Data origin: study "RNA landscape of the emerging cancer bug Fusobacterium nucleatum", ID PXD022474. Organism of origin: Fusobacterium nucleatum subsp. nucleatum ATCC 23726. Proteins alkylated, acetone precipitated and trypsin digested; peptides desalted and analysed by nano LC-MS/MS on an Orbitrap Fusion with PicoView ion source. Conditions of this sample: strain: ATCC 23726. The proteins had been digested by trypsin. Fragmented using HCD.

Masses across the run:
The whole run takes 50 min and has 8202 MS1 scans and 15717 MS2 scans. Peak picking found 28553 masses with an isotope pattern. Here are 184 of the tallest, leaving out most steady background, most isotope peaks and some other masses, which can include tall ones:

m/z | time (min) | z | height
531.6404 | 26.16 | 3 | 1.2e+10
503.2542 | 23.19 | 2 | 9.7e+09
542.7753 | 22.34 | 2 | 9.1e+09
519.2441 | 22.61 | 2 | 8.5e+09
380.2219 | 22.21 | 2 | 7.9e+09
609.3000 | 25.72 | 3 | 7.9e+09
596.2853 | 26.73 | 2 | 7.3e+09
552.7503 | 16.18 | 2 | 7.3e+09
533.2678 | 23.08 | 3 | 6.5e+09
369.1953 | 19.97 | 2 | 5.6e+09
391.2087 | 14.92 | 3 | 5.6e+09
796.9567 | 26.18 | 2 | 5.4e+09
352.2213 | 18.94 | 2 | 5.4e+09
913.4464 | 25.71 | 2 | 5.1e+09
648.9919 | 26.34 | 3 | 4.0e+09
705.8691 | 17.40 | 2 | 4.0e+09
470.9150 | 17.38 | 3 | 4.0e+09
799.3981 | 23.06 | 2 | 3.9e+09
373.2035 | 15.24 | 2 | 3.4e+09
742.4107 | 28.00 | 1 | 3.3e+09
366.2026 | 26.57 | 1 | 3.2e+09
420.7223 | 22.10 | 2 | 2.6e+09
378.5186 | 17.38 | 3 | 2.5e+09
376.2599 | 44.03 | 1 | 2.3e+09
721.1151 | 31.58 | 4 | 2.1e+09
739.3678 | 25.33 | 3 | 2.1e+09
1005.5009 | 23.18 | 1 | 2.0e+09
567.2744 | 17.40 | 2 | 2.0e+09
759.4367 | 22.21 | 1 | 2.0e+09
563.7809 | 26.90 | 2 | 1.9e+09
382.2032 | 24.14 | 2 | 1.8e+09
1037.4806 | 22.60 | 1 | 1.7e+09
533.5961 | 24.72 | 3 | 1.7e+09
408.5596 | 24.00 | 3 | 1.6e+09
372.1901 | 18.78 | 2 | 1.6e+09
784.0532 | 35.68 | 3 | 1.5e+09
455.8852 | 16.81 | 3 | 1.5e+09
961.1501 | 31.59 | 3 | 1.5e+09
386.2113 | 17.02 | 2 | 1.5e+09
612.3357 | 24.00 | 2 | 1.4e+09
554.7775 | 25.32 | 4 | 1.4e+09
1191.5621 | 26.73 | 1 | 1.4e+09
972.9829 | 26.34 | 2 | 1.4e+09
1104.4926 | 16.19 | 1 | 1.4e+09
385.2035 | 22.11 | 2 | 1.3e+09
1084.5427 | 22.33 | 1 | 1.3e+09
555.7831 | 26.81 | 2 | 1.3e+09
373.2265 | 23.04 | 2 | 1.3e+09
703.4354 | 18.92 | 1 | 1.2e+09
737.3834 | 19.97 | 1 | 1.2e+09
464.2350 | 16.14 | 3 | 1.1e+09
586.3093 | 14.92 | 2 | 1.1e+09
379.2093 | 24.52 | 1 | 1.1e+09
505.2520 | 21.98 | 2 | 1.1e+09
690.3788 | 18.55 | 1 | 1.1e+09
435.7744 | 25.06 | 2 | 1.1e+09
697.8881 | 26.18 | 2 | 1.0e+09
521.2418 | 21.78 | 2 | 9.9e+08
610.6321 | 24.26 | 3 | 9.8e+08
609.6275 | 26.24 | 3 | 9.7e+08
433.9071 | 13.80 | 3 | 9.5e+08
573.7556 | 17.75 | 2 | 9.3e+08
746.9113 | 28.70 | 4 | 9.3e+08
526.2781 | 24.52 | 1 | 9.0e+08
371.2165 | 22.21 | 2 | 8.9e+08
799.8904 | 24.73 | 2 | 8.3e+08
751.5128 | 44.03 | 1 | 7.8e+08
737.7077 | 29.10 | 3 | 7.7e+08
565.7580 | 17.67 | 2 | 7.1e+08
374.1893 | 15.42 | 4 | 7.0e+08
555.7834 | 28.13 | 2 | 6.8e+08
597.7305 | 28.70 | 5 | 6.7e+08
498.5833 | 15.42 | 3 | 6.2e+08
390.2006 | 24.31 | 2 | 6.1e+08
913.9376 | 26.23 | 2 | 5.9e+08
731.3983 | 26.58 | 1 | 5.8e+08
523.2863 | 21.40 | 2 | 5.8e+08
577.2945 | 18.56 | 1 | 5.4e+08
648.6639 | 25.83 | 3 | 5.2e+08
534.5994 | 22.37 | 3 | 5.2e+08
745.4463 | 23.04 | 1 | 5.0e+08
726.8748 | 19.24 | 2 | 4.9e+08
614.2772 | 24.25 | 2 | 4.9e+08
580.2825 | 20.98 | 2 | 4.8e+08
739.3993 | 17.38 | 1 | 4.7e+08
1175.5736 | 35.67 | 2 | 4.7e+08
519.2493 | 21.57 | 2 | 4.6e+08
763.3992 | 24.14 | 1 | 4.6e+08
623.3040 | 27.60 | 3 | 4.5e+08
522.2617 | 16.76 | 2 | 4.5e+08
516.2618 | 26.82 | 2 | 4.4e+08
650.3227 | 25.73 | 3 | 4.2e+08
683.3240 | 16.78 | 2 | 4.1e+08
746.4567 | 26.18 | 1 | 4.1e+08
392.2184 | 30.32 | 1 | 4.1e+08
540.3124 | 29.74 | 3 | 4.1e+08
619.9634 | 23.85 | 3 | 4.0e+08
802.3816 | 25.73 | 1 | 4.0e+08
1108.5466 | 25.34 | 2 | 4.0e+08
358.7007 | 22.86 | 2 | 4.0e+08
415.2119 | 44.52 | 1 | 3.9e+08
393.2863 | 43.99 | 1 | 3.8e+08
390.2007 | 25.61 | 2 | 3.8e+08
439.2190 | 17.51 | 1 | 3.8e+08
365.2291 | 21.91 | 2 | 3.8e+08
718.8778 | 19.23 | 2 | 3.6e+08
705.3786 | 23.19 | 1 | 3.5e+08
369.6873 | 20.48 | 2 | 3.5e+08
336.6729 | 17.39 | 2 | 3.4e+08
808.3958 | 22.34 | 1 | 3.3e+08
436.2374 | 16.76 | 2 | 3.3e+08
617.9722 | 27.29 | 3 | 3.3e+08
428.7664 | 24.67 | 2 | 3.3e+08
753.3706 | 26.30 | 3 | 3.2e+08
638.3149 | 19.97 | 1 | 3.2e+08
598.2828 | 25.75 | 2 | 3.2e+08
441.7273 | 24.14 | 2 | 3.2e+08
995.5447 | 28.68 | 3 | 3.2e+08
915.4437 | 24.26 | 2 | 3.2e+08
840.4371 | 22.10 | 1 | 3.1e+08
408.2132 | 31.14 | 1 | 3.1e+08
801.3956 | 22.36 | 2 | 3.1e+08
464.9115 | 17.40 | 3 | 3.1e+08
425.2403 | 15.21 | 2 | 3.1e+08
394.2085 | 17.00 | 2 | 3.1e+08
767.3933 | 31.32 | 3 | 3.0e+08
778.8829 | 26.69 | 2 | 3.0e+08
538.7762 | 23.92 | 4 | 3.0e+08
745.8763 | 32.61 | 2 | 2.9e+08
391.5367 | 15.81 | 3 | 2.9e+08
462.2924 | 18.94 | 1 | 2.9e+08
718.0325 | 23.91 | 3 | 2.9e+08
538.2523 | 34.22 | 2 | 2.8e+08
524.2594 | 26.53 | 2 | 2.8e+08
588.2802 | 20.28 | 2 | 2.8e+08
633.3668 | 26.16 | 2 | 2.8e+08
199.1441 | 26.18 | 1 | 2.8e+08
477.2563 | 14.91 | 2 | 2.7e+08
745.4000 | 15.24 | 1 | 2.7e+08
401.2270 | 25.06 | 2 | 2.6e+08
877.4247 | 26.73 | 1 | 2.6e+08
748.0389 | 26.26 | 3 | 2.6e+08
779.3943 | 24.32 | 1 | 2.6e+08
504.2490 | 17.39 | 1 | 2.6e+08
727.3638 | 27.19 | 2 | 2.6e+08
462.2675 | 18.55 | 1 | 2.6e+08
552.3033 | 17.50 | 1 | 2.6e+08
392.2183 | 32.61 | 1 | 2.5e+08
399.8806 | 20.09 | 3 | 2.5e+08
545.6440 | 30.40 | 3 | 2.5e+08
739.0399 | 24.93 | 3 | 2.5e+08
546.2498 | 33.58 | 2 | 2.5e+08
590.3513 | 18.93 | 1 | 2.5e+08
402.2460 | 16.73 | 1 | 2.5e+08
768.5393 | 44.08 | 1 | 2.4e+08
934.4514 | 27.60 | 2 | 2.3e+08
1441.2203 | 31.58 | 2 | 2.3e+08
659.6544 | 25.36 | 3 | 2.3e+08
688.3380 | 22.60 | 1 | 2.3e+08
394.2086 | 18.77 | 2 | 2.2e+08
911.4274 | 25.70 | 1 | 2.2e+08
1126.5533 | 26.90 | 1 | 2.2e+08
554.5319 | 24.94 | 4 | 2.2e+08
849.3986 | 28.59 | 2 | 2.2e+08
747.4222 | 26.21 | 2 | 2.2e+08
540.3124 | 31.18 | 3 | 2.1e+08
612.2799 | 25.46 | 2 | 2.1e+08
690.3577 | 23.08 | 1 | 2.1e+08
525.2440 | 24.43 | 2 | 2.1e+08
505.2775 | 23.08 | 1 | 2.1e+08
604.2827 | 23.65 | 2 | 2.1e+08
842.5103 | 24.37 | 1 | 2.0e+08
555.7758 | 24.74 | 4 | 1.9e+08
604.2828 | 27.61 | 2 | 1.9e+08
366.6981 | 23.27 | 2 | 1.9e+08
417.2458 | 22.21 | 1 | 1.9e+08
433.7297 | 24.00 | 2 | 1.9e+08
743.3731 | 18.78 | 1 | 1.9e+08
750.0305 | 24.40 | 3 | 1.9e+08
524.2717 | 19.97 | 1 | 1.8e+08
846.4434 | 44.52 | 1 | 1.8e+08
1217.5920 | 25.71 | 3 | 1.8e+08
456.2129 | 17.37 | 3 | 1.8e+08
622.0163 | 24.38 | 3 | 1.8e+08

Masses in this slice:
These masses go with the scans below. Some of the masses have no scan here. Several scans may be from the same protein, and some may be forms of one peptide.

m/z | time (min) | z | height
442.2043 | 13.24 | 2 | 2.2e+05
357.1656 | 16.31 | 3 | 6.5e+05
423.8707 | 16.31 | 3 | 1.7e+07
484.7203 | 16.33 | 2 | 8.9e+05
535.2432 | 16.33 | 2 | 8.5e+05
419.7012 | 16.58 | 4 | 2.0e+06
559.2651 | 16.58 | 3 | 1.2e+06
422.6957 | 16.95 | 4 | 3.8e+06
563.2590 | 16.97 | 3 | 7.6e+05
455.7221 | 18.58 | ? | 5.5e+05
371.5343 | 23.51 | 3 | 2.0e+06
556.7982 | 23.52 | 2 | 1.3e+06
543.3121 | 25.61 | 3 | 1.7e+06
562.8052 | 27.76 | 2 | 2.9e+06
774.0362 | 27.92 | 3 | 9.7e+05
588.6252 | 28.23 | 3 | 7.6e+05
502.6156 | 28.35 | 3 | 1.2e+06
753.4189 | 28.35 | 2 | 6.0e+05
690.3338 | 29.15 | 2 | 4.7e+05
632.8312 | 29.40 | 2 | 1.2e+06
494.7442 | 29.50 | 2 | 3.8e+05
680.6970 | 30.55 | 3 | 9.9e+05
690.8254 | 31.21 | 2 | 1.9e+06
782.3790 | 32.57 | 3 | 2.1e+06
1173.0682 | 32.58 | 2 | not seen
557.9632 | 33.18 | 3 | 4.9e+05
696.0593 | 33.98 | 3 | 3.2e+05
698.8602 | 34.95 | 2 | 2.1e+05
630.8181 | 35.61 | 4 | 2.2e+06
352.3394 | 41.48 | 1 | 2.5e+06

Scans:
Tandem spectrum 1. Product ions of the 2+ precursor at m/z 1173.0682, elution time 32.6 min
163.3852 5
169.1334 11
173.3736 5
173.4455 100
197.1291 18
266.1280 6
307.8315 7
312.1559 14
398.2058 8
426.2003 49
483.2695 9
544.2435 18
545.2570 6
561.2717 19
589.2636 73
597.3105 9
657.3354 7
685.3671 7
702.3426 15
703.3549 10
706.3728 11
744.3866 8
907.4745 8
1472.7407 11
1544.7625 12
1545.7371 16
Fragment assignments: a2 169.1334, b2 197.1291, int(HQ) 266.1280, b3 312.1559, a4 398.2058, b4 426.2003, y4 483.2695, a5 561.2717, b5 589.2636, y5 597.3105, b6 702.3426, y6 744.3866
Best hit: (+26.02)-VADNYLVSTTANYYFNHQAK
How sure: 40%
From: Outer membrane protein transport protein, Ompp1/FadL/TodX family (HMPREF0397_0080, D5RA45), if the peptide is right

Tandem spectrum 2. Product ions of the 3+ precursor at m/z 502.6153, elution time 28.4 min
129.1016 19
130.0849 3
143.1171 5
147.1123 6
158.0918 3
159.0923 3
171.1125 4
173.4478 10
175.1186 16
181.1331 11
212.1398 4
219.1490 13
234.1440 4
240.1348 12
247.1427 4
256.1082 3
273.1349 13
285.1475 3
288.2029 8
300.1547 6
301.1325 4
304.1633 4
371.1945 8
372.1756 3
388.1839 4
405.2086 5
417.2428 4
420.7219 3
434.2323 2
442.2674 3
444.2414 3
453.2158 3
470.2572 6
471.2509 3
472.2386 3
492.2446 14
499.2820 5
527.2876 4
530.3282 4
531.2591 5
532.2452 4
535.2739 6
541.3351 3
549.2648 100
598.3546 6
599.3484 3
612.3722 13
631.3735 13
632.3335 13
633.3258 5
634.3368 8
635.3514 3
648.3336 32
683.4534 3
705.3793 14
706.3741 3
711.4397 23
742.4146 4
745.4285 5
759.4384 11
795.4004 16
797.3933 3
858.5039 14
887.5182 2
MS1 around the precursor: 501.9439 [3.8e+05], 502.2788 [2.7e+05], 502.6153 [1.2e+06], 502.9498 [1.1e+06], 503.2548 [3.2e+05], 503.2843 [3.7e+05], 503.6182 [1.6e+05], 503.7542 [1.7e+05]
Fragment assignments: int(GI-CO) 143.1171, y1-NH3 158.0918, int(GI) 171.1125, y1 175.1186, int(VF-CO) 219.1490, int(VF) 247.1427, int(GIE) 300.1547, y2 304.1633, int(GIEA) 371.1945, y3-NH3 388.1839, y3 405.2086, y4 492.2446, b10-NH3 2+ 499.2820, y5-H2O 531.2591, y5-NH3 532.2452, b5 541.3351, y5 549.2648, b6 612.3722, y6 648.3336, b7 711.4397, y7 795.4004, b8 858.5039
Best hit: IKGIEAVFVGSTER
How sure: 98%
From: a variant or close relative of UDP-N-acetylglucosamine--N-acetylmuramyl-(pentapeptide) pyrophosphoryl-undecaprenol N-acetylglucosamine transferase (murG, Q8R5N5)

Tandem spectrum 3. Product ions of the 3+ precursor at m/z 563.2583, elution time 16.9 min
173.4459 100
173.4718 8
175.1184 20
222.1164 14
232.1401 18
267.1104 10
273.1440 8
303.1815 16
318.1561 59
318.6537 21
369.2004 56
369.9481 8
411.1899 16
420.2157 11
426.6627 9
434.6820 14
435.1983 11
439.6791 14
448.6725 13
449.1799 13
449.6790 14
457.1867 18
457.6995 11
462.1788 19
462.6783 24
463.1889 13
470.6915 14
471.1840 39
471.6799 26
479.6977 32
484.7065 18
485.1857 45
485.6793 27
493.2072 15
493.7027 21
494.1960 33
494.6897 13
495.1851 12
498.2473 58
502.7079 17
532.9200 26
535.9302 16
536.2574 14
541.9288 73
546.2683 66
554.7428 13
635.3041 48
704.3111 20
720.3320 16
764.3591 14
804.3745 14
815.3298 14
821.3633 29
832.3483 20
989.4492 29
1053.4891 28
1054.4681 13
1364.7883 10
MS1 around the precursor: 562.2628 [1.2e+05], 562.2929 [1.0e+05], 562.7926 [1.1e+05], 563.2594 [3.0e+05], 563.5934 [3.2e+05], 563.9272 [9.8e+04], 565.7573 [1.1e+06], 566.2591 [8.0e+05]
Fragment assignments: y1 175.1184, y2 232.1401, y5 2+ 318.1561, y3 369.2004, y7 2+ 411.1899, y4 498.2473, precursor-CH4SO 3+ 541.9288, y5 635.3041, b6 720.3320, y7 821.3633
Best hit: M(+15.99)DRVTTFGEHEHGR
How sure: 99%
From: Outer membrane protein transport protein, Ompp1/FadL/TodX family (HMPREF0397_0080, D5RA45)

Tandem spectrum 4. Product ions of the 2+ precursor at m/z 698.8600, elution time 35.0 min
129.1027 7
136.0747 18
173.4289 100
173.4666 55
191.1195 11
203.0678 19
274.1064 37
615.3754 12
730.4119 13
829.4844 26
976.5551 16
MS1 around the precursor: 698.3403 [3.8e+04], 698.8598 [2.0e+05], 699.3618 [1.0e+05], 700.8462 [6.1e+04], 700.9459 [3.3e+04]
Fragment assignments: y1-H2O 129.1027, b2 203.0678, b3 274.1064, y7 730.4119, y8 829.4844, y9 976.5551
Best hit: SDAFFVDGLLQGK
How sure: 99%
From: MORN repeat protein (HMPREF0397_0588, D5RBK3)

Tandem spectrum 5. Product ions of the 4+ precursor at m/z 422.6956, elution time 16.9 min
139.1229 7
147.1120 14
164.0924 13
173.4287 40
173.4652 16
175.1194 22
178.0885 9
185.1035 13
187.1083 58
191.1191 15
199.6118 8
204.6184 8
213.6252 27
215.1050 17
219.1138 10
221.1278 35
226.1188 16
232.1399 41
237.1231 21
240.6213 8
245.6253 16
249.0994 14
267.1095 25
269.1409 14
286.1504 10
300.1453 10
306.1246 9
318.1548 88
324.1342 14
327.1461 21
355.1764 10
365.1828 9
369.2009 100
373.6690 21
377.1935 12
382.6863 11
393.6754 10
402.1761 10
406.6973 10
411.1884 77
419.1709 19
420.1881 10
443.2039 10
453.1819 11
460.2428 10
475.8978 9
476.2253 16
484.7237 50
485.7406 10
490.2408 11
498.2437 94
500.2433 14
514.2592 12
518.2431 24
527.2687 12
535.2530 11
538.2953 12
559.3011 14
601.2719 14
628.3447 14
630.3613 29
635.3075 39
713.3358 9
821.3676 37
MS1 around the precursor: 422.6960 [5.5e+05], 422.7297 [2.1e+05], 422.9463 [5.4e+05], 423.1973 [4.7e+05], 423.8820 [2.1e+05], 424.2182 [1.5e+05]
Same neutral mass as scan 3, at another charge and at about the same time. The peaks in common include scan 3's y1, y2, y3, y4, y5, y5 2+, y7 and y7 2+.
Fragment assignments: y1 175.1194, y3 2+ 185.1035, y2 232.1399, y4-H2O 2+ 240.6213, int(EH-H2O) 249.0994, int(EH) 267.1095, y5 2+ 318.1548, int(GEH) 324.1342, b3-CH4SO 355.1764, y3 369.2009, y6-H2O 2+ 373.6690, y7-H2O 2+ 402.1761, precursor-CH4SO 4+ 406.6973, y7 2+ 411.1884, b3 419.1709, y12 3+ 475.8978, y8 2+ 484.7237, y4 498.2437, b4 518.2431, y9 2+ 535.2530, b5-H2O 601.2719, y5 635.3075, y7 821.3676
Best hit: M(+15.99)DRVTTFGEHEHGR
How sure: 99%
From: Outer membrane protein transport protein, Ompp1/FadL/TodX family (HMPREF0397_0080, D5RA45)

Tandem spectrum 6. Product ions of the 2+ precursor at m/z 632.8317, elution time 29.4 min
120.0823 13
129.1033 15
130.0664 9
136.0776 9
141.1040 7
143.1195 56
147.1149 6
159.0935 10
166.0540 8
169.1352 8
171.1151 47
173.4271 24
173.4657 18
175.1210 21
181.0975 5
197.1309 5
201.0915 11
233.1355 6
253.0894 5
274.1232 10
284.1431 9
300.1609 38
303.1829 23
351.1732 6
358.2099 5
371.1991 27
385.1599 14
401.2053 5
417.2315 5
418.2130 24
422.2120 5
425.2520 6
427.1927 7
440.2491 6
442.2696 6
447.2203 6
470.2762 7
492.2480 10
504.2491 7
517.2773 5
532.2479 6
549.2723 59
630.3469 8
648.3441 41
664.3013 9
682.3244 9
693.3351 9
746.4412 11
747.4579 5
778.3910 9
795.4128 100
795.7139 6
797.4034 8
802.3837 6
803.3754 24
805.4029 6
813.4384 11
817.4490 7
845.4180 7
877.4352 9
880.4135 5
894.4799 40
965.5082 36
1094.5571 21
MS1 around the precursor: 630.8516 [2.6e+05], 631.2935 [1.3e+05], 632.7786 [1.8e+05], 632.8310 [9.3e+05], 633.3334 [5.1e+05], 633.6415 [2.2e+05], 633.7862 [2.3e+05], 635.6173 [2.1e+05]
Compared with scan 2, this peptide measures about 241.18 Da lighter. The peaks in common include that scan's y1, y4, y5, y6 and y7. Moved by the same mass: scan 2's b5 to 300.1609 (b3 here), b6 to 371.1991 (b4 here), b7 to 470.2762 (b5 here).
Fragment assignments: imm. F 120.0823, a2 143.1195, b2 171.1151, y1 175.1210, int(EA) 201.0915, b3 300.1609, b4 371.1991, a5 442.2696, b5 470.2762, y4 492.2480, y5-NH3 532.2479, y5 549.2723, y6 648.3441, y7-NH3 778.3910, y7 795.4128, y8-NH3 877.4352, y8 894.4799, y9 965.5082, y10 1094.5571
Best hit: GIEAVFVGSTER
How sure: 99%
From: a variant or close relative of UDP-N-acetylglucosamine--N-acetylmuramyl-(pentapeptide) pyrophosphoryl-undecaprenol N-acetylglucosamine transferase (murG, Q8R5N5)

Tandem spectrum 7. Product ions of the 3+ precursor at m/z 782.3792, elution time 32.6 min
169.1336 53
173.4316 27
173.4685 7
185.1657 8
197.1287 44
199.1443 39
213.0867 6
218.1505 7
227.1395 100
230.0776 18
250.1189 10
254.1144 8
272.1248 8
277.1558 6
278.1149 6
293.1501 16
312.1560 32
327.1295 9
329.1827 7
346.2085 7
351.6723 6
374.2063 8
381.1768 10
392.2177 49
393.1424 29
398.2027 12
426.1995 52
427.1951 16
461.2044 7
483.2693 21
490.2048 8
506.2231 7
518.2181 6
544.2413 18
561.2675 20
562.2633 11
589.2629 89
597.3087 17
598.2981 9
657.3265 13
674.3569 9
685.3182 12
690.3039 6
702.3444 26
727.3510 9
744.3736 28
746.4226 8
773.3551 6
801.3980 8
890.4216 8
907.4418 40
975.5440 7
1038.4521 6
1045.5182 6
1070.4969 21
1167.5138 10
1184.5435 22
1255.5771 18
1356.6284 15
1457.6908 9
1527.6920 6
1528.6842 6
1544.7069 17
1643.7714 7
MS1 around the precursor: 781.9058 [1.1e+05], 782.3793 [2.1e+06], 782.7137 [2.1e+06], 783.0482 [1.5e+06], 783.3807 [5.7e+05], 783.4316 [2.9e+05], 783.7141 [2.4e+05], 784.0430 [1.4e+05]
Fragment assignments: a2 169.1336, b2 197.1287, y2 218.1505, int(DN) 230.0776, int(NY-CO) 250.1189, int(YL) 277.1558, int(NY) 278.1149, b3 312.1560, y3-NH3 329.1827, y3 346.2085, int(DNY) 393.1424, a4 398.2027, b4 426.1995, y4 483.2693, int(DNYL) 506.2231, a5 561.2675, b5 589.2629, y5 597.3087, b6-NH3 685.3182, b6 702.3444, y6-NH3 727.3510, y6 744.3736, y7-NH3 890.4216, y7 907.4418, y8 1070.4969, y9-NH3 1167.5138, y9 1184.5435, y10 1255.5771, y11 1356.6284, y12 1457.6908, y13-NH3 1527.6920, y13-NH3 isotope 1528.6842, y13 1544.7069, y14 1643.7714
Best hit: (+26.02)-VADNYLVSTTANYYFNHQAK
How sure: 90%
From: Outer membrane protein transport protein, Ompp1/FadL/TodX family (HMPREF0397_0080, D5RA45)

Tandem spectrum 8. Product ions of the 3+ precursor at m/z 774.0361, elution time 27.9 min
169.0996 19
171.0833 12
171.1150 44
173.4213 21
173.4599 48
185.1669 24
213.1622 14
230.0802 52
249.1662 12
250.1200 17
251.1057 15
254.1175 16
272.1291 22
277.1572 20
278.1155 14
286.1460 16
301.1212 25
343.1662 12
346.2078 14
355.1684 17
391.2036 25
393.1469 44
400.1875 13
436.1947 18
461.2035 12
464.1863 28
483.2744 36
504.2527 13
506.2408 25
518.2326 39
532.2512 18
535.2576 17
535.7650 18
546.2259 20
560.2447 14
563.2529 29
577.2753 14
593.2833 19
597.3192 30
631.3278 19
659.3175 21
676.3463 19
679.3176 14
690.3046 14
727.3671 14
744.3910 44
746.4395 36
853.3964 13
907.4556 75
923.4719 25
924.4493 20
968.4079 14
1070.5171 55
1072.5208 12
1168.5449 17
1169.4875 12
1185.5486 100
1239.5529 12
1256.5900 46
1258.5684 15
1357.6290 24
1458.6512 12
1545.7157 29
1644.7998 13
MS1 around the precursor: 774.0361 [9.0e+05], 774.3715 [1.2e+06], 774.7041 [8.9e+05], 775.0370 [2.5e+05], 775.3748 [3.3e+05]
Compared with scan 7, this peptide measures about 25.03 Da lighter. Recurring here: that scan's y3, y4, y5, y6, y7 and y8.
Fragment assignments: b2 171.1150, b3 286.1460, y3 346.2078, int(NYL) 391.2036, int(DNY) 393.1469, b4 400.1875, int(ADNY) 464.1863, y4 483.2744, a5 535.2576, y8 2+ 535.7650, b5-NH3 546.2259, b5 563.2529, y9 2+ 593.2833, y5 597.3192, b6-NH3 659.3175, b6 676.3463, y11 2+ 679.3176, y6-NH3 727.3671, y6 744.3910, y7 907.4556, y8 1070.5171, y9 1185.5486, y10-NH3 1239.5529, y10 1256.5900, y11 1357.6290, y13 1545.7157, y14 1644.7998
Best hit: VADNYLVSTTAN(+0.98)YYFNHQAK
How sure: 99%
From: Outer membrane protein transport protein, Ompp1/FadL/TodX family (HMPREF0397_0080, D5RA45)

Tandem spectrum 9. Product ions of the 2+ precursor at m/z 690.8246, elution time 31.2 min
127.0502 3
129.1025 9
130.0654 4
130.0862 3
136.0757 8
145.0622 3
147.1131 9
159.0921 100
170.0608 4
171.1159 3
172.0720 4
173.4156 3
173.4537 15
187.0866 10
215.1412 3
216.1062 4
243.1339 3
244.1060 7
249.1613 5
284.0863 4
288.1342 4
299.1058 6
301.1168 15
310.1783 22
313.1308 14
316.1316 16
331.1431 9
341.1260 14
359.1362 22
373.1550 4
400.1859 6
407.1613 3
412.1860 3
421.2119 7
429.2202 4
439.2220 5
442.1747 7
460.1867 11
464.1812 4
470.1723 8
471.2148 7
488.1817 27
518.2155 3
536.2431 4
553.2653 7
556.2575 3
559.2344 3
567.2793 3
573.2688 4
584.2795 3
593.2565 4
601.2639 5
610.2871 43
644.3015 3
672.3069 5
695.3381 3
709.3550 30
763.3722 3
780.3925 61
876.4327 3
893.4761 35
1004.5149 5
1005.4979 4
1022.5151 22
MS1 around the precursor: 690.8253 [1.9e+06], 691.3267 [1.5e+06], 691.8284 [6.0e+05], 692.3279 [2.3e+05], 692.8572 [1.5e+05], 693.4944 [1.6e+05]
Fragment assignments: y1-H2O 129.1025, y1-NH3 130.0862, imm. Y 136.0757, a2 145.0622, y1 147.1131, imm. W 159.0921, int(GN) 172.0720, int(EI-CO) 215.1412, int(EI) 243.1339, int(WE-CO) 288.1342, int(GNE) 301.1168, y2 310.1783, int(WE) 316.1316, a3 331.1431, b3-H2O 341.1260, b3 359.1362, int(GWE) 373.1550, int(VGNE) 400.1859, int(NEY) 407.1613, y3-H2O 421.2119, y3 439.2220, a4 460.1867, int(GNEY) 464.1812, b4-H2O 470.1723, b4 488.1817, y4-NH3 536.2431, y4 553.2653, a5 573.2688, y5-NH3 593.2565, b5 601.2639, y5 610.2871, b6 672.3069, y6 709.3550, y7-NH3 763.3722, y7 780.3925, y8 893.4761, y9-H2O 1004.5149, y9-NH3 1005.4979, y9 1022.5151
Best hit: N(+0.98)GWEIAVGNEYK
How sure: 98%
From: Outer membrane protein transport protein, Ompp1/FadL/TodX family (HMPREF0397_0080, D5RA45)

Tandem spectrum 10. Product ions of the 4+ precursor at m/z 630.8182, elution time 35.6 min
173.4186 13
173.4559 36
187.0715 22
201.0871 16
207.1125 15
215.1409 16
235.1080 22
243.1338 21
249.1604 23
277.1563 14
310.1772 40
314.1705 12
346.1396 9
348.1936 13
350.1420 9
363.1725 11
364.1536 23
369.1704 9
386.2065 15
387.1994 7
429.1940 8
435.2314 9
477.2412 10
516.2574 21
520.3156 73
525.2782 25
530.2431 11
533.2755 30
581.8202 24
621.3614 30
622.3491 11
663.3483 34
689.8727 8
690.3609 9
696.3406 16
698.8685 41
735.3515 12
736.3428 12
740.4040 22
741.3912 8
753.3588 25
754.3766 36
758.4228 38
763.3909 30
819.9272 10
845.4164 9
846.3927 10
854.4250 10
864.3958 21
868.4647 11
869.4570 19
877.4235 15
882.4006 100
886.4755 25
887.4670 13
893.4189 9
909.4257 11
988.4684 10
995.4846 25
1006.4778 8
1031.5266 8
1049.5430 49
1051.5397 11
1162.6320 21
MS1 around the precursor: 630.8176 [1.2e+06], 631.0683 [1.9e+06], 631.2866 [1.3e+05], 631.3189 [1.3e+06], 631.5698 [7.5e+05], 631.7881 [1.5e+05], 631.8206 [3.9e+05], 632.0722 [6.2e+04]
Fragment assignments: -
Best hit: none found

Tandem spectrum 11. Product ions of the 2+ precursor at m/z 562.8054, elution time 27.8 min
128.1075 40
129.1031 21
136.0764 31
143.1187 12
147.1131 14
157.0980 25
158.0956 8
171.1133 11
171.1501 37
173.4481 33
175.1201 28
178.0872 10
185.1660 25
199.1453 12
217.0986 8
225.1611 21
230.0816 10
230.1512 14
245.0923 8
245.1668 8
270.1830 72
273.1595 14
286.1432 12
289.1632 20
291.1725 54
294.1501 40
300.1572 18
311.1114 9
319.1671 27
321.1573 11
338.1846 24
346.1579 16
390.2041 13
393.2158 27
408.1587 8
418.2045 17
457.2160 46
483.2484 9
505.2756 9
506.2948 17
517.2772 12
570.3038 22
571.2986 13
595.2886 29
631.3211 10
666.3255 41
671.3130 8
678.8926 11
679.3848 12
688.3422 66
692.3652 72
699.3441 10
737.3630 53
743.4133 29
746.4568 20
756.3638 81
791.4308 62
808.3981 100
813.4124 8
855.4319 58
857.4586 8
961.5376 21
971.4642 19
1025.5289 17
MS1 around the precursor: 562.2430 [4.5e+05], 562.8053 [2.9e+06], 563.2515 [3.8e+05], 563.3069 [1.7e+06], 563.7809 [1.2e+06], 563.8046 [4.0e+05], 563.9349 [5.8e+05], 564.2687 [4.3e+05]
Fragment assignments: a2 129.1031, imm. Y 136.0764, y1 147.1131, b2 157.0980, y2-CH4SO 230.1512, b3 270.1830, int(VGE) 286.1432, y2 294.1501, int(GEI) 300.1572, y3-CH4SO 393.2158, y3 457.2160, y4 570.3038, y6-CH4SO 692.3652, y5 699.3441, y6 756.3638, y7-CH4SO 791.4308, y7 855.4319, y9-CH4SO 961.5376, y9 1025.5289
Best hit: VGIVGEIYM(+15.99)K
How sure: 99%
From: 2-hydroxyglutaryl-CoA dehydratase (HMPREF0397_0892, D5RCF7)

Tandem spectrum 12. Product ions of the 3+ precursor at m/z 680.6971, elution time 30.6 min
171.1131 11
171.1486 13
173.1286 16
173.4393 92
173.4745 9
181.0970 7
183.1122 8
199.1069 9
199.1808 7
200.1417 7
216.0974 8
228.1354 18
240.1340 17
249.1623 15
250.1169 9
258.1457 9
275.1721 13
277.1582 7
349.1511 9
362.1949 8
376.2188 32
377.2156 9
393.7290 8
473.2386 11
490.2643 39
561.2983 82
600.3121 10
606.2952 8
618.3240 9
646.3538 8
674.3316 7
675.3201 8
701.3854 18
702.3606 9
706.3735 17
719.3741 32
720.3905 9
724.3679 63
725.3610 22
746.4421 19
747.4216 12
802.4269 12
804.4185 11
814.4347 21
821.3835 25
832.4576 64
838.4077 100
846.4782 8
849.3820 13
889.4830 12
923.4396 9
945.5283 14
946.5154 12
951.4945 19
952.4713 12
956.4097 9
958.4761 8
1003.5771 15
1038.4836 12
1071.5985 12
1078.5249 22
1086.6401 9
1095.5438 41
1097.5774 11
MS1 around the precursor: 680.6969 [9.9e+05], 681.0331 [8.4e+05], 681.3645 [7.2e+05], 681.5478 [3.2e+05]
Fragment assignments: int(IG) 171.1131, a2 200.1417, int(NT) 216.0974, b2 228.1354, y3-NH3 258.1457, y3 275.1721, int(NYA) 349.1511, y4 376.2188, y5-NH3 473.2386, y5 490.2643, y6 561.2983, b5-H2O 600.3121, b5 618.3240, b6 719.3741, y7 724.3679, b7-H2O 814.4347, y8-NH3 821.3835, b7 832.4576, y8 838.4077, b8 945.5283, y9 951.4945, b10-H2O 1071.5985, y11-NH3 1078.5249, y11 1095.5438
Best hit: LNDKFTLIGSLNYANTGAK
How sure: 99%
From: Outer membrane protein transport protein, Ompp1/FadL/TodX family (HMPREF0397_0080, D5RA45)

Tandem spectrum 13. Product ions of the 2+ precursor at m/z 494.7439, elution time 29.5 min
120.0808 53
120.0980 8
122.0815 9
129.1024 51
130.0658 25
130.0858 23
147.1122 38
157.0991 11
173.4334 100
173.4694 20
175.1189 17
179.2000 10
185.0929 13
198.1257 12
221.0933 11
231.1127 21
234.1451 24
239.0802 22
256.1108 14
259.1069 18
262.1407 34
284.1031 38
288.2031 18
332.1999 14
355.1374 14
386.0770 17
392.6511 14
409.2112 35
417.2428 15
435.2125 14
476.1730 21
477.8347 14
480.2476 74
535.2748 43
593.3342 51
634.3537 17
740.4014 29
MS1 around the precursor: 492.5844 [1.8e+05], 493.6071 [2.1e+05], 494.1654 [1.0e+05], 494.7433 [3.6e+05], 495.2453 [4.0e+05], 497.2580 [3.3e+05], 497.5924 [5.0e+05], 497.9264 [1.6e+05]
Fragment assignments: imm. F 120.0808, y1-H2O 129.1024, y1-NH3 130.0858, y1 147.1122, b2-CH4SO 185.0929, a2 221.0933, y2 262.1407, int(FLA) 332.1999, y3 409.2112, y4 480.2476, y5 593.3342, y6 740.4014
Best hit: M(+15.99)TFLAFDK
How sure: 99%
From: UDP-N-acetylglucosamine--N-acetylmuramyl-(pentapeptide) pyrophosphoryl-undecaprenol N-acetylglucosamine transferase (murG, Q8R5N5)

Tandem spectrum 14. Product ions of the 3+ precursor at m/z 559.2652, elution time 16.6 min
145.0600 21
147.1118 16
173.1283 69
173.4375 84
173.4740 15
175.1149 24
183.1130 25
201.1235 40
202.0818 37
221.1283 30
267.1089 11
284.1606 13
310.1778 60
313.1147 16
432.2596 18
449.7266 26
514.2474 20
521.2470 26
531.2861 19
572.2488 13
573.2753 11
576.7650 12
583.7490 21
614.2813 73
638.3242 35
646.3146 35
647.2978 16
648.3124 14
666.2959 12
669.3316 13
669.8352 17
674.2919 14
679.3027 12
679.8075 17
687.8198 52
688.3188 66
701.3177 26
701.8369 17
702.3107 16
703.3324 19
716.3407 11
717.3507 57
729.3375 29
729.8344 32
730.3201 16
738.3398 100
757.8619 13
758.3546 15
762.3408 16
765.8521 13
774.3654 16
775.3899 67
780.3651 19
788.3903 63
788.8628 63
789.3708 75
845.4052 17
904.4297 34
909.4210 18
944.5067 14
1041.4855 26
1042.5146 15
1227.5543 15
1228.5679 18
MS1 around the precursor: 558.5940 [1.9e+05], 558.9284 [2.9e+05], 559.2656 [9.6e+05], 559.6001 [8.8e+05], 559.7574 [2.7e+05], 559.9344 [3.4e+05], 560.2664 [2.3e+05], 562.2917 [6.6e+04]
Fragment assignments: y1 147.1118, a2 173.1283, b2-H2O 183.1130, b2 201.1235, int(EH) 267.1089, b3-H2O 284.1606, y2 310.1778, y8 2+ 521.2470, y9-H2O 2+ 576.7650, y10 2+ 614.2813, y5 638.3242, y11-NH3 2+ 679.3027, y11-NH3 2+ isotope 679.8075, y11 2+ 687.8198, y11 2+ isotope 688.3188, y12-H2O 2+ 729.3375, y12-NH3 2+ 729.8344, y12 2+ 738.3398, y6-NH3 758.3546, y6 775.3899, y13 2+ 788.8628, y13 2+ isotope 789.3708, y7 904.4297, y8 1041.4855, y10 1227.5543, y10 isotope 1228.5679
Best hit: VTTFGEHEHGRDYK
How sure: 99%
From: Outer membrane protein transport protein, Ompp1/FadL/TodX family (HMPREF0397_0080, D5RA45)

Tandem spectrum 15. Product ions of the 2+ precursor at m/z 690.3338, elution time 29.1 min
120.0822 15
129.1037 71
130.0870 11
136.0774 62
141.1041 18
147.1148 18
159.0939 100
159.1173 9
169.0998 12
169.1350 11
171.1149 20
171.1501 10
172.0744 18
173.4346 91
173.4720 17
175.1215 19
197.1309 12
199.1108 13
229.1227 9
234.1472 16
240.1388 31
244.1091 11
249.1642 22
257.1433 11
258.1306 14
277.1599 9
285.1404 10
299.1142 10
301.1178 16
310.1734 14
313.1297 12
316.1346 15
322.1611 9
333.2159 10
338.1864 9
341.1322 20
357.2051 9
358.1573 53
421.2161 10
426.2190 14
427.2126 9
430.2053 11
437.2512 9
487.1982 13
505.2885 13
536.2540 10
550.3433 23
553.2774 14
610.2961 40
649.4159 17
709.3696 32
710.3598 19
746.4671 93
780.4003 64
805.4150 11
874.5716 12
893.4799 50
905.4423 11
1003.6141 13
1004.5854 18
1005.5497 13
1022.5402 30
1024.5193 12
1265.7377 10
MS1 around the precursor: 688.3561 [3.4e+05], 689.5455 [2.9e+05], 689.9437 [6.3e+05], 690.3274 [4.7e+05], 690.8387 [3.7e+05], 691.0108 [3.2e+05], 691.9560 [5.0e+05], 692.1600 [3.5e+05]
Relative to scan 9, the neutral mass is about 0.98 Da lighter. Recurring here: scan 9's y1, y2, y4, y5, y6, y7 and y8. Shifted by that mass: scan 9's b3 to 358.1573, b4 to 487.1982.
Fragment assignments: y1-H2O 129.1037, y1-NH3 130.0870, imm. Y 136.0774, y1 147.1148, imm. W 159.0939, b2 172.0744, int(GNE) 301.1178, y2 310.1734, b3-NH3 341.1322, b3 358.1573, y3-H2O 421.2161, b4 487.1982, y4 553.2774, y5 610.2961, y6 709.3696, y7 780.4003, y8 893.4799, y9 1022.5402
Best hit: NGWEIAVGNEYK
How sure: 99%
From: Outer membrane protein transport protein, Ompp1/FadL/TodX family (HMPREF0397_0080, D5RA45)

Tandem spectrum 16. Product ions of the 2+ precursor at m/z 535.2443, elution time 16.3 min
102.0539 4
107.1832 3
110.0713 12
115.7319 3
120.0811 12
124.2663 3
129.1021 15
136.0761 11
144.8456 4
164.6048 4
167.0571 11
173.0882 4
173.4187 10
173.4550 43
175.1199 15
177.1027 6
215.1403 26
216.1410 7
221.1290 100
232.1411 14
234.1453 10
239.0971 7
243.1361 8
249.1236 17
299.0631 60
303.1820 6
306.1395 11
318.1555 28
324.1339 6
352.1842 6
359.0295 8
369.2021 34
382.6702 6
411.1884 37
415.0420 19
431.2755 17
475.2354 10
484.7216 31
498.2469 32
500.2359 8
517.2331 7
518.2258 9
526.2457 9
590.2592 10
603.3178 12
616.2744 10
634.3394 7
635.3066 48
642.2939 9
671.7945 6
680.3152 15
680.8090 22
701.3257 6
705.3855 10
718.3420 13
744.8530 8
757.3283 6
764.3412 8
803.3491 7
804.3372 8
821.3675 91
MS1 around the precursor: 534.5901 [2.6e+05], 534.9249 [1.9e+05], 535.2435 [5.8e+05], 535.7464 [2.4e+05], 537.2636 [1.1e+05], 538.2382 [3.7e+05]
Compared with scan 3, the neutral mass is about 618.28 Da lighter. The peaks in common include that scan's y1, y2, y3, y4, y5, y5 2+, y7 and y7 2+.
Fragment assignments: imm. E 102.0539, imm. H 110.0713, imm. F 120.0811, y1 175.1199, a2 221.1290, y2 232.1411, b2 249.1236, y5 2+ 318.1555, int(GEH) 324.1339, y3 369.2021, y6 2+ 382.6702, y7 2+ 411.1884, y8 2+ 484.7216, y4 498.2469, precursor-H2O 2+ 526.2457, y5 635.3066, y6 764.3412, y7-H2O 803.3491, y7-NH3 804.3372, y7 821.3675
Best hit: TFGEHEHGR
How sure: 99%
From: Outer membrane protein transport protein, Ompp1/FadL/TodX family (HMPREF0397_0080, D5RA45)

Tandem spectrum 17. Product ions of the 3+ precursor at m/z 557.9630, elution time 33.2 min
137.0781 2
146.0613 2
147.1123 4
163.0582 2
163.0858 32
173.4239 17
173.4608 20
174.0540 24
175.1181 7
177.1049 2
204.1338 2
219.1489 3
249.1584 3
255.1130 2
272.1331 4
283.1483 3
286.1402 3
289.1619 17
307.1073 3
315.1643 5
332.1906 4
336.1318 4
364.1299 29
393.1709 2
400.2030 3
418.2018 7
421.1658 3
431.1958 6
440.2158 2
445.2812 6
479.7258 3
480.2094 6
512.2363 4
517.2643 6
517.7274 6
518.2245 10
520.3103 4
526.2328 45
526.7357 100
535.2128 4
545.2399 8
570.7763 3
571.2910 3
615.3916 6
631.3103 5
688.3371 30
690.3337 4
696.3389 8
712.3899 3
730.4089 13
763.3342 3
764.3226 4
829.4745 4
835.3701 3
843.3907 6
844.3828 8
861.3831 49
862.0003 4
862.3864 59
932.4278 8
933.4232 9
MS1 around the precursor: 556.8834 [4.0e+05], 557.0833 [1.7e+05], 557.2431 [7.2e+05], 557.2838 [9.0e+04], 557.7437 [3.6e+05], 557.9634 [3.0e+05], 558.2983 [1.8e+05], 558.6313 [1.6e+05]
Fragment assignments: y1 147.1123, y2 204.1338, y3-NH3 315.1643, y3 332.1906, y4 445.2812, y6 615.3916, y13-NH3 2+ 690.3337, b6 696.3389, y7-H2O 712.3899, y7 730.4089, y8 829.4745, b7 843.3907
Best hit: FKSDAFFVDGLLQGK
How sure: 90%
From: MORN repeat protein (HMPREF0397_0588, D5RBK3)

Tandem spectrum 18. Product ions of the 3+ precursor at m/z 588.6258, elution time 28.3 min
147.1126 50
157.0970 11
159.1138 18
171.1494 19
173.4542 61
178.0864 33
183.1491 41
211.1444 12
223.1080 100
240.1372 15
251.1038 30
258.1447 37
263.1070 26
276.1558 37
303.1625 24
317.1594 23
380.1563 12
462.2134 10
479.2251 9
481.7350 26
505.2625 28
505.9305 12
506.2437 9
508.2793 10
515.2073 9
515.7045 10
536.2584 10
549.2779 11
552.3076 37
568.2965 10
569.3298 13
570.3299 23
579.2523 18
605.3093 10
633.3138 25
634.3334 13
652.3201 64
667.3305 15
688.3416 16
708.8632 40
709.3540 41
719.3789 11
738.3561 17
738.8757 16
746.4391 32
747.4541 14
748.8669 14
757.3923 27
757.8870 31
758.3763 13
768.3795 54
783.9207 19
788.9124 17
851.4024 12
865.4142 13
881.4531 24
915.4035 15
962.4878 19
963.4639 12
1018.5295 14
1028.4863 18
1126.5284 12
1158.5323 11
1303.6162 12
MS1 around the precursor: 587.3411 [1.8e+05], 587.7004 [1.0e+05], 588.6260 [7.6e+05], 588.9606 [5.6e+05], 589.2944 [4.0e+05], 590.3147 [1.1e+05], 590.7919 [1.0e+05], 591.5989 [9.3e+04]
Fragment assignments: y1 147.1126, a2 223.1080, b2 251.1038, y2-H2O 258.1447, y2 276.1558, y13 3+ 505.2625, b10 2+ 549.2779, y4 552.3076, int(PLGNNH) 633.3138, y11 2+ 652.3201, y5 667.3305, y12 2+ 708.8632, y13-NH3 2+ 748.8669, y13 2+ 757.3923, y13 2+ isotope 757.8870, y6 768.3795, y7 881.4531, y8 1018.5295, y11 1303.6162
Best hit: YSPLGNNHLTDYLEK
How sure: 99%
From: 2-hydroxyglutaryl-CoA dehydratase (HMPREF0397_0892, D5RCF7)

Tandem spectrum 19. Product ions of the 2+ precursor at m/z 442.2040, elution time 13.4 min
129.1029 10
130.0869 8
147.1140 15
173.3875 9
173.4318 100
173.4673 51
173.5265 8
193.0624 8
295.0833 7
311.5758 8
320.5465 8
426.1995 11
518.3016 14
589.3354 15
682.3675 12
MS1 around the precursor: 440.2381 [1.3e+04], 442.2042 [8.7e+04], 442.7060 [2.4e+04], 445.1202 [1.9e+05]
Fragment assignments: y1-H2O 129.1029, y1-NH3 130.0869, y1 147.1140, b2 295.0833, y5 518.3016, y6 589.3354
Best hit: M(+15.99)M(+15.99)ASQGVK
How sure: 60%
From: 2-hydroxyglutaryl-CoA dehydratase (HMPREF0397_0892, D5RCF7), if the peptide is right

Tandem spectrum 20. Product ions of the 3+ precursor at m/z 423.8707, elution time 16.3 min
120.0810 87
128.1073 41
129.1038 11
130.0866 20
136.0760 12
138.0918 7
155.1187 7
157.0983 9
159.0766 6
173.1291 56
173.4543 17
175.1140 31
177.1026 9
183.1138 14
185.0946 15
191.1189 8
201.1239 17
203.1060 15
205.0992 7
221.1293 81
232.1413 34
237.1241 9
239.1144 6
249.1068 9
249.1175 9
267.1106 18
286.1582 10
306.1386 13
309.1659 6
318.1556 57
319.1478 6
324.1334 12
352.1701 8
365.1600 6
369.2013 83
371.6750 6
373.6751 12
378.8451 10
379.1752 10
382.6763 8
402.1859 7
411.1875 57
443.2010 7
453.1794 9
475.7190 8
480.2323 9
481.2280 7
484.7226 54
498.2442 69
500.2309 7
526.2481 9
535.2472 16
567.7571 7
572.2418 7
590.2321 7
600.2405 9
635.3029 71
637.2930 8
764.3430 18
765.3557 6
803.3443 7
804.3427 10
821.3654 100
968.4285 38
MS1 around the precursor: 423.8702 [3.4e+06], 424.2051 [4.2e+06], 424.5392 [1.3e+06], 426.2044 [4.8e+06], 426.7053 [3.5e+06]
Relative to scan 16, the neutral mass is about 200.12 Da heavier. The two peak together, so the shorter may have broken off the longer in the ion source. Shared peaks include scan 16's y3, y4, y5 2+, y6, y6 2+, y7, y7 2+ and y8 2+.
Fragment assignments: imm. F 120.0810, a2 173.1291, int(FG-CO) 177.1026, b2-H2O 183.1138, b2 201.1239, int(FG) 205.0992, y2 232.1413, int(EH-CO) 239.1144, int(EH) 267.1106, y5 2+ 318.1556, int(GEH) 324.1334, y3-NH3 352.1701, y3 369.2013, y6-H2O 2+ 373.6751, y6 2+ 382.6763, y7-H2O 2+ 402.1859, y7 2+ 411.1875, y8-H2O 2+ 475.7190, y4-H2O 480.2323, y8 2+ 484.7226, y4 498.2442, y9 2+ 535.2472, b6 635.3029, y6 764.3430, y7-NH3 804.3427, y7 821.3654, y8 968.4285
Best hit: VTTFGEHEHGR
How sure: 99%
From: Outer membrane protein transport protein, Ompp1/FadL/TodX family (HMPREF0397_0080, D5RA45)

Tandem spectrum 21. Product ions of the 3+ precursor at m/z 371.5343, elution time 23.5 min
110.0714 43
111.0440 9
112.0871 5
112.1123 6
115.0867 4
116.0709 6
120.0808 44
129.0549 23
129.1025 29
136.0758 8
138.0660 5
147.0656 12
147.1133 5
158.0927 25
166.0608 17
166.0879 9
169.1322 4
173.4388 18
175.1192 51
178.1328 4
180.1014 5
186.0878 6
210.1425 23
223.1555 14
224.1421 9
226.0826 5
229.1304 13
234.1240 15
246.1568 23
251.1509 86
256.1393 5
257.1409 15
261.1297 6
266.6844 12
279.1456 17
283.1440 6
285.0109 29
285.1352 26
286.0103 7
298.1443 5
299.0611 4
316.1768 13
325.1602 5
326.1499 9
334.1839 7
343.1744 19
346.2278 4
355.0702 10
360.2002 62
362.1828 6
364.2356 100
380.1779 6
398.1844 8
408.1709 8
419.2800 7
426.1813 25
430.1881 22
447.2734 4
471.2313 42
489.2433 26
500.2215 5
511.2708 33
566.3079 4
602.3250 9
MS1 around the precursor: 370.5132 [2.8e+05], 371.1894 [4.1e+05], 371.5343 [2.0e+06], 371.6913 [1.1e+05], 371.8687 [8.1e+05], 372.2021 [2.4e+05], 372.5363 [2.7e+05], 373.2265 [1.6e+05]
Fragment assignments: imm. H 110.0714, imm. R-NH3 112.0871, y1-NH3 158.0927, y1 175.1192, int(NA) 186.0878, a2 223.1555, y2-NH3 229.1304, y2 246.1568, b2 251.1509, b4 2+ 256.1393, int(LM(+15.99)) 261.1297, y3-NH3 343.1744, b3-H2O 346.2278, y3 360.2002, b3 364.2356, int(HLM(+15.99)) 398.1844, b4-CH4SO 447.2734, y4-H2O 471.2313, y4 489.2433, b4 511.2708, y5 602.3250
Best hit: IHLM(+15.99)LENAR
How sure: 99%
From: 2-hydroxyglutaryl-CoA dehydratase (HMPREF0397_0892, D5RCF7)

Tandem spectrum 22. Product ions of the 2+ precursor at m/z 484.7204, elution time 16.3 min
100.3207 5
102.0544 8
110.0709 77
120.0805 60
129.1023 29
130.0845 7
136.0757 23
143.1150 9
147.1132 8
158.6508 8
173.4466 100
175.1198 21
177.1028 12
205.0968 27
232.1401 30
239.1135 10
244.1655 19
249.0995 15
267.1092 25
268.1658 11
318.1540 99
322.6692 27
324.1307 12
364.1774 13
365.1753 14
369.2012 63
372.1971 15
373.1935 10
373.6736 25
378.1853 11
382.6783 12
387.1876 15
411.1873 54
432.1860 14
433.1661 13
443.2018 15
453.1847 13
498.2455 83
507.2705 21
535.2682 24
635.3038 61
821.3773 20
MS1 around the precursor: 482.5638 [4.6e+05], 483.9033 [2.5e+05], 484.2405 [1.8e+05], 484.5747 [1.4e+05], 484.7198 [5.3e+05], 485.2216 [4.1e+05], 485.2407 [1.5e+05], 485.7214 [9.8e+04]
Compared with scan 16, this peptide measures about 101.05 Da lighter. The two peak together, so the shorter may have broken off the longer in the ion source. The peaks in common include that scan's y2, y3, y4, y5, y5 2+, y6 2+, y7 and y7 2+.
Fragment assignments: imm. E 102.0544, imm. H 110.0709, imm. F 120.0805, y1 175.1198, a2 177.1028, b2 205.0968, y2 232.1401, int(EH-CO) 239.1135, int(EH-H2O) 249.0995, int(EH) 267.1092, y5 2+ 318.1540, int(GEH) 324.1307, y3 369.2012, y6-H2O 2+ 373.6736, y6 2+ 382.6783, y7 2+ 411.1873, b4-H2O 453.1847, y4 498.2455, y5 635.3038, y7 821.3773
Best hit: FGEHEHGR
How sure: 99%
From: Outer membrane protein transport protein, Ompp1/FadL/TodX family (HMPREF0397_0080, D5RA45)

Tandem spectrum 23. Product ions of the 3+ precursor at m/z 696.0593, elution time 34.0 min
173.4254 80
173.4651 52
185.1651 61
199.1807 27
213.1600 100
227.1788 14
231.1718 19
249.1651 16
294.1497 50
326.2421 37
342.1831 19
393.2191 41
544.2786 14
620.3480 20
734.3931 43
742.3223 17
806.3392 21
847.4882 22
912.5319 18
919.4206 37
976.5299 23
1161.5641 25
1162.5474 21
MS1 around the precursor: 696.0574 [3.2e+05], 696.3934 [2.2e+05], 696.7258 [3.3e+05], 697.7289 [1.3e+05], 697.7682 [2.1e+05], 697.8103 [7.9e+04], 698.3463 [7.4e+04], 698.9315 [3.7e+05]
Fragment assignments: a2 185.1651, int(LL-CO) 199.1807, b2 213.1600, int(LL) 227.1788, y2 294.1497, b3 326.2421, y3 393.2191, y9-NH3 2+ 544.2786, y5 620.3480, y6 734.3931, y7 847.4882, y8 976.5299
Best hit: VLLITGGSLGAQEINNIVM(+15.99)K
How sure: 90%
From: UDP-N-acetylglucosamine--N-acetylmuramyl-(pentapeptide) pyrophosphoryl-undecaprenol N-acetylglucosamine transferase (murG, Q8R5N5)

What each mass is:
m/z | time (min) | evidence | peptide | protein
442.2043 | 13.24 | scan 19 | M(+15.99)M(+15.99)ASQGVK (uncertain) | 2-hydroxyglutaryl-CoA dehydratase (D5RCF7), if the peptide is right
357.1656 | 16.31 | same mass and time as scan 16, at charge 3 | TFGEHEHGR | Outer membrane protein transport protein, Ompp1/FadL/TodX family (D5RA45)
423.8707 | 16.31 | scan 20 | VTTFGEHEHGR | Outer membrane protein transport protein, Ompp1/FadL/TodX family (D5RA45)
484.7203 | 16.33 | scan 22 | FGEHEHGR | Outer membrane protein transport protein, Ompp1/FadL/TodX family (D5RA45)
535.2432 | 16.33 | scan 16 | TFGEHEHGR | Outer membrane protein transport protein, Ompp1/FadL/TodX family (D5RA45)
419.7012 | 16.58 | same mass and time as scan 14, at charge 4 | VTTFGEHEHGRDYK | Outer membrane protein transport protein, Ompp1/FadL/TodX family (D5RA45)
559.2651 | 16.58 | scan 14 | VTTFGEHEHGRDYK | Outer membrane protein transport protein, Ompp1/FadL/TodX family (D5RA45)
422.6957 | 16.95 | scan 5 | M(+15.99)DRVTTFGEHEHGR | Outer membrane protein transport protein, Ompp1/FadL/TodX family (D5RA45)
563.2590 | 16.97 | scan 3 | M(+15.99)DRVTTFGEHEHGR | Outer membrane protein transport protein, Ompp1/FadL/TodX family (D5RA45)
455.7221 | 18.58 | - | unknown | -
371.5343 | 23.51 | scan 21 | IHLM(+15.99)LENAR | 2-hydroxyglutaryl-CoA dehydratase (D5RCF7)
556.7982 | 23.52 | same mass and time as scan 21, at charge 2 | IHLM(+15.99)LENAR | 2-hydroxyglutaryl-CoA dehydratase (D5RCF7)
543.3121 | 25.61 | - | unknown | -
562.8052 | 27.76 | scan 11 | VGIVGEIYM(+15.99)K | 2-hydroxyglutaryl-CoA dehydratase (D5RCF7)
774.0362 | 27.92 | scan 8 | VADNYLVSTTAN(+0.98)YYFNHQAK | Outer membrane protein transport protein, Ompp1/FadL/TodX family (D5RA45)
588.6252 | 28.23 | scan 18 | YSPLGNNHLTDYLEK | 2-hydroxyglutaryl-CoA dehydratase (D5RCF7)
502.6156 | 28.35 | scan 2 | IKGIEAVFVGSTER | a variant or close relative of murG
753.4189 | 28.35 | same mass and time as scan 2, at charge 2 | IKGIEAVFVGSTER | a variant or close relative of murG
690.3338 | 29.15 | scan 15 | NGWEIAVGNEYK | Outer membrane protein transport protein, Ompp1/FadL/TodX family (D5RA45)
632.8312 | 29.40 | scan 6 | GIEAVFVGSTER | a variant or close relative of murG
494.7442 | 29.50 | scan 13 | M(+15.99)TFLAFDK | murG
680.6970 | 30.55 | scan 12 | LNDKFTLIGSLNYANTGAK | Outer membrane protein transport protein, Ompp1/FadL/TodX family (D5RA45)
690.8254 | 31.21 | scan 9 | N(+0.98)GWEIAVGNEYK | Outer membrane protein transport protein, Ompp1/FadL/TodX family (D5RA45)
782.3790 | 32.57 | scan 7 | (+26.02)-VADNYLVSTTANYYFNHQAK | Outer membrane protein transport protein, Ompp1/FadL/TodX family (D5RA45)
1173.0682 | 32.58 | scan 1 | (+26.02)-VADNYLVSTTANYYFNHQAK (only a guess) | Outer membrane protein transport protein, Ompp1/FadL/TodX family (D5RA45), if the peptide is right
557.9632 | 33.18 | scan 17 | FKSDAFFVDGLLQGK | MORN repeat protein (D5RBK3)
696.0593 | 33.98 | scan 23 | VLLITGGSLGAQEINNIVM(+15.99)K | murG
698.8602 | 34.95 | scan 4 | SDAFFVDGLLQGK | MORN repeat protein (D5RBK3)
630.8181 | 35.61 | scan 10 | unknown | -
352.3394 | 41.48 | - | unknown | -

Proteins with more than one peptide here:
- Scans 2, 6, 13 and 23: 4 peptides of UDP-N-acetylglucosamine--N-acetylmuramyl-(pentapeptide) pyrophosphoryl-undecaprenol N-acetylglucosamine transferase (murG, Q8R5N5) or of its close relatives.
- Scans 3, 5, 7, 8, 9, 12, 14, 15, 16, 20 and 22: 8 peptides of Outer membrane protein transport protein, Ompp1/FadL/TodX family (HMPREF0397_0080, D5RA45). These scans cover residues 343-410 of its 483 residues. Scan 1 may belong here too.
- Scans 4 and 17: 2 peptides of MORN repeat protein (HMPREF0397_0588, D5RBK3). These scans cover residues 86-100 of its 351 residues.
- Scans 11, 18 and 21: 3 peptides of 2-hydroxyglutaryl-CoA dehydratase (HMPREF0397_0892, D5RCF7). These scans cover residues 211-235 and 390-398 of its 407 residues. Scan 19 may belong here too.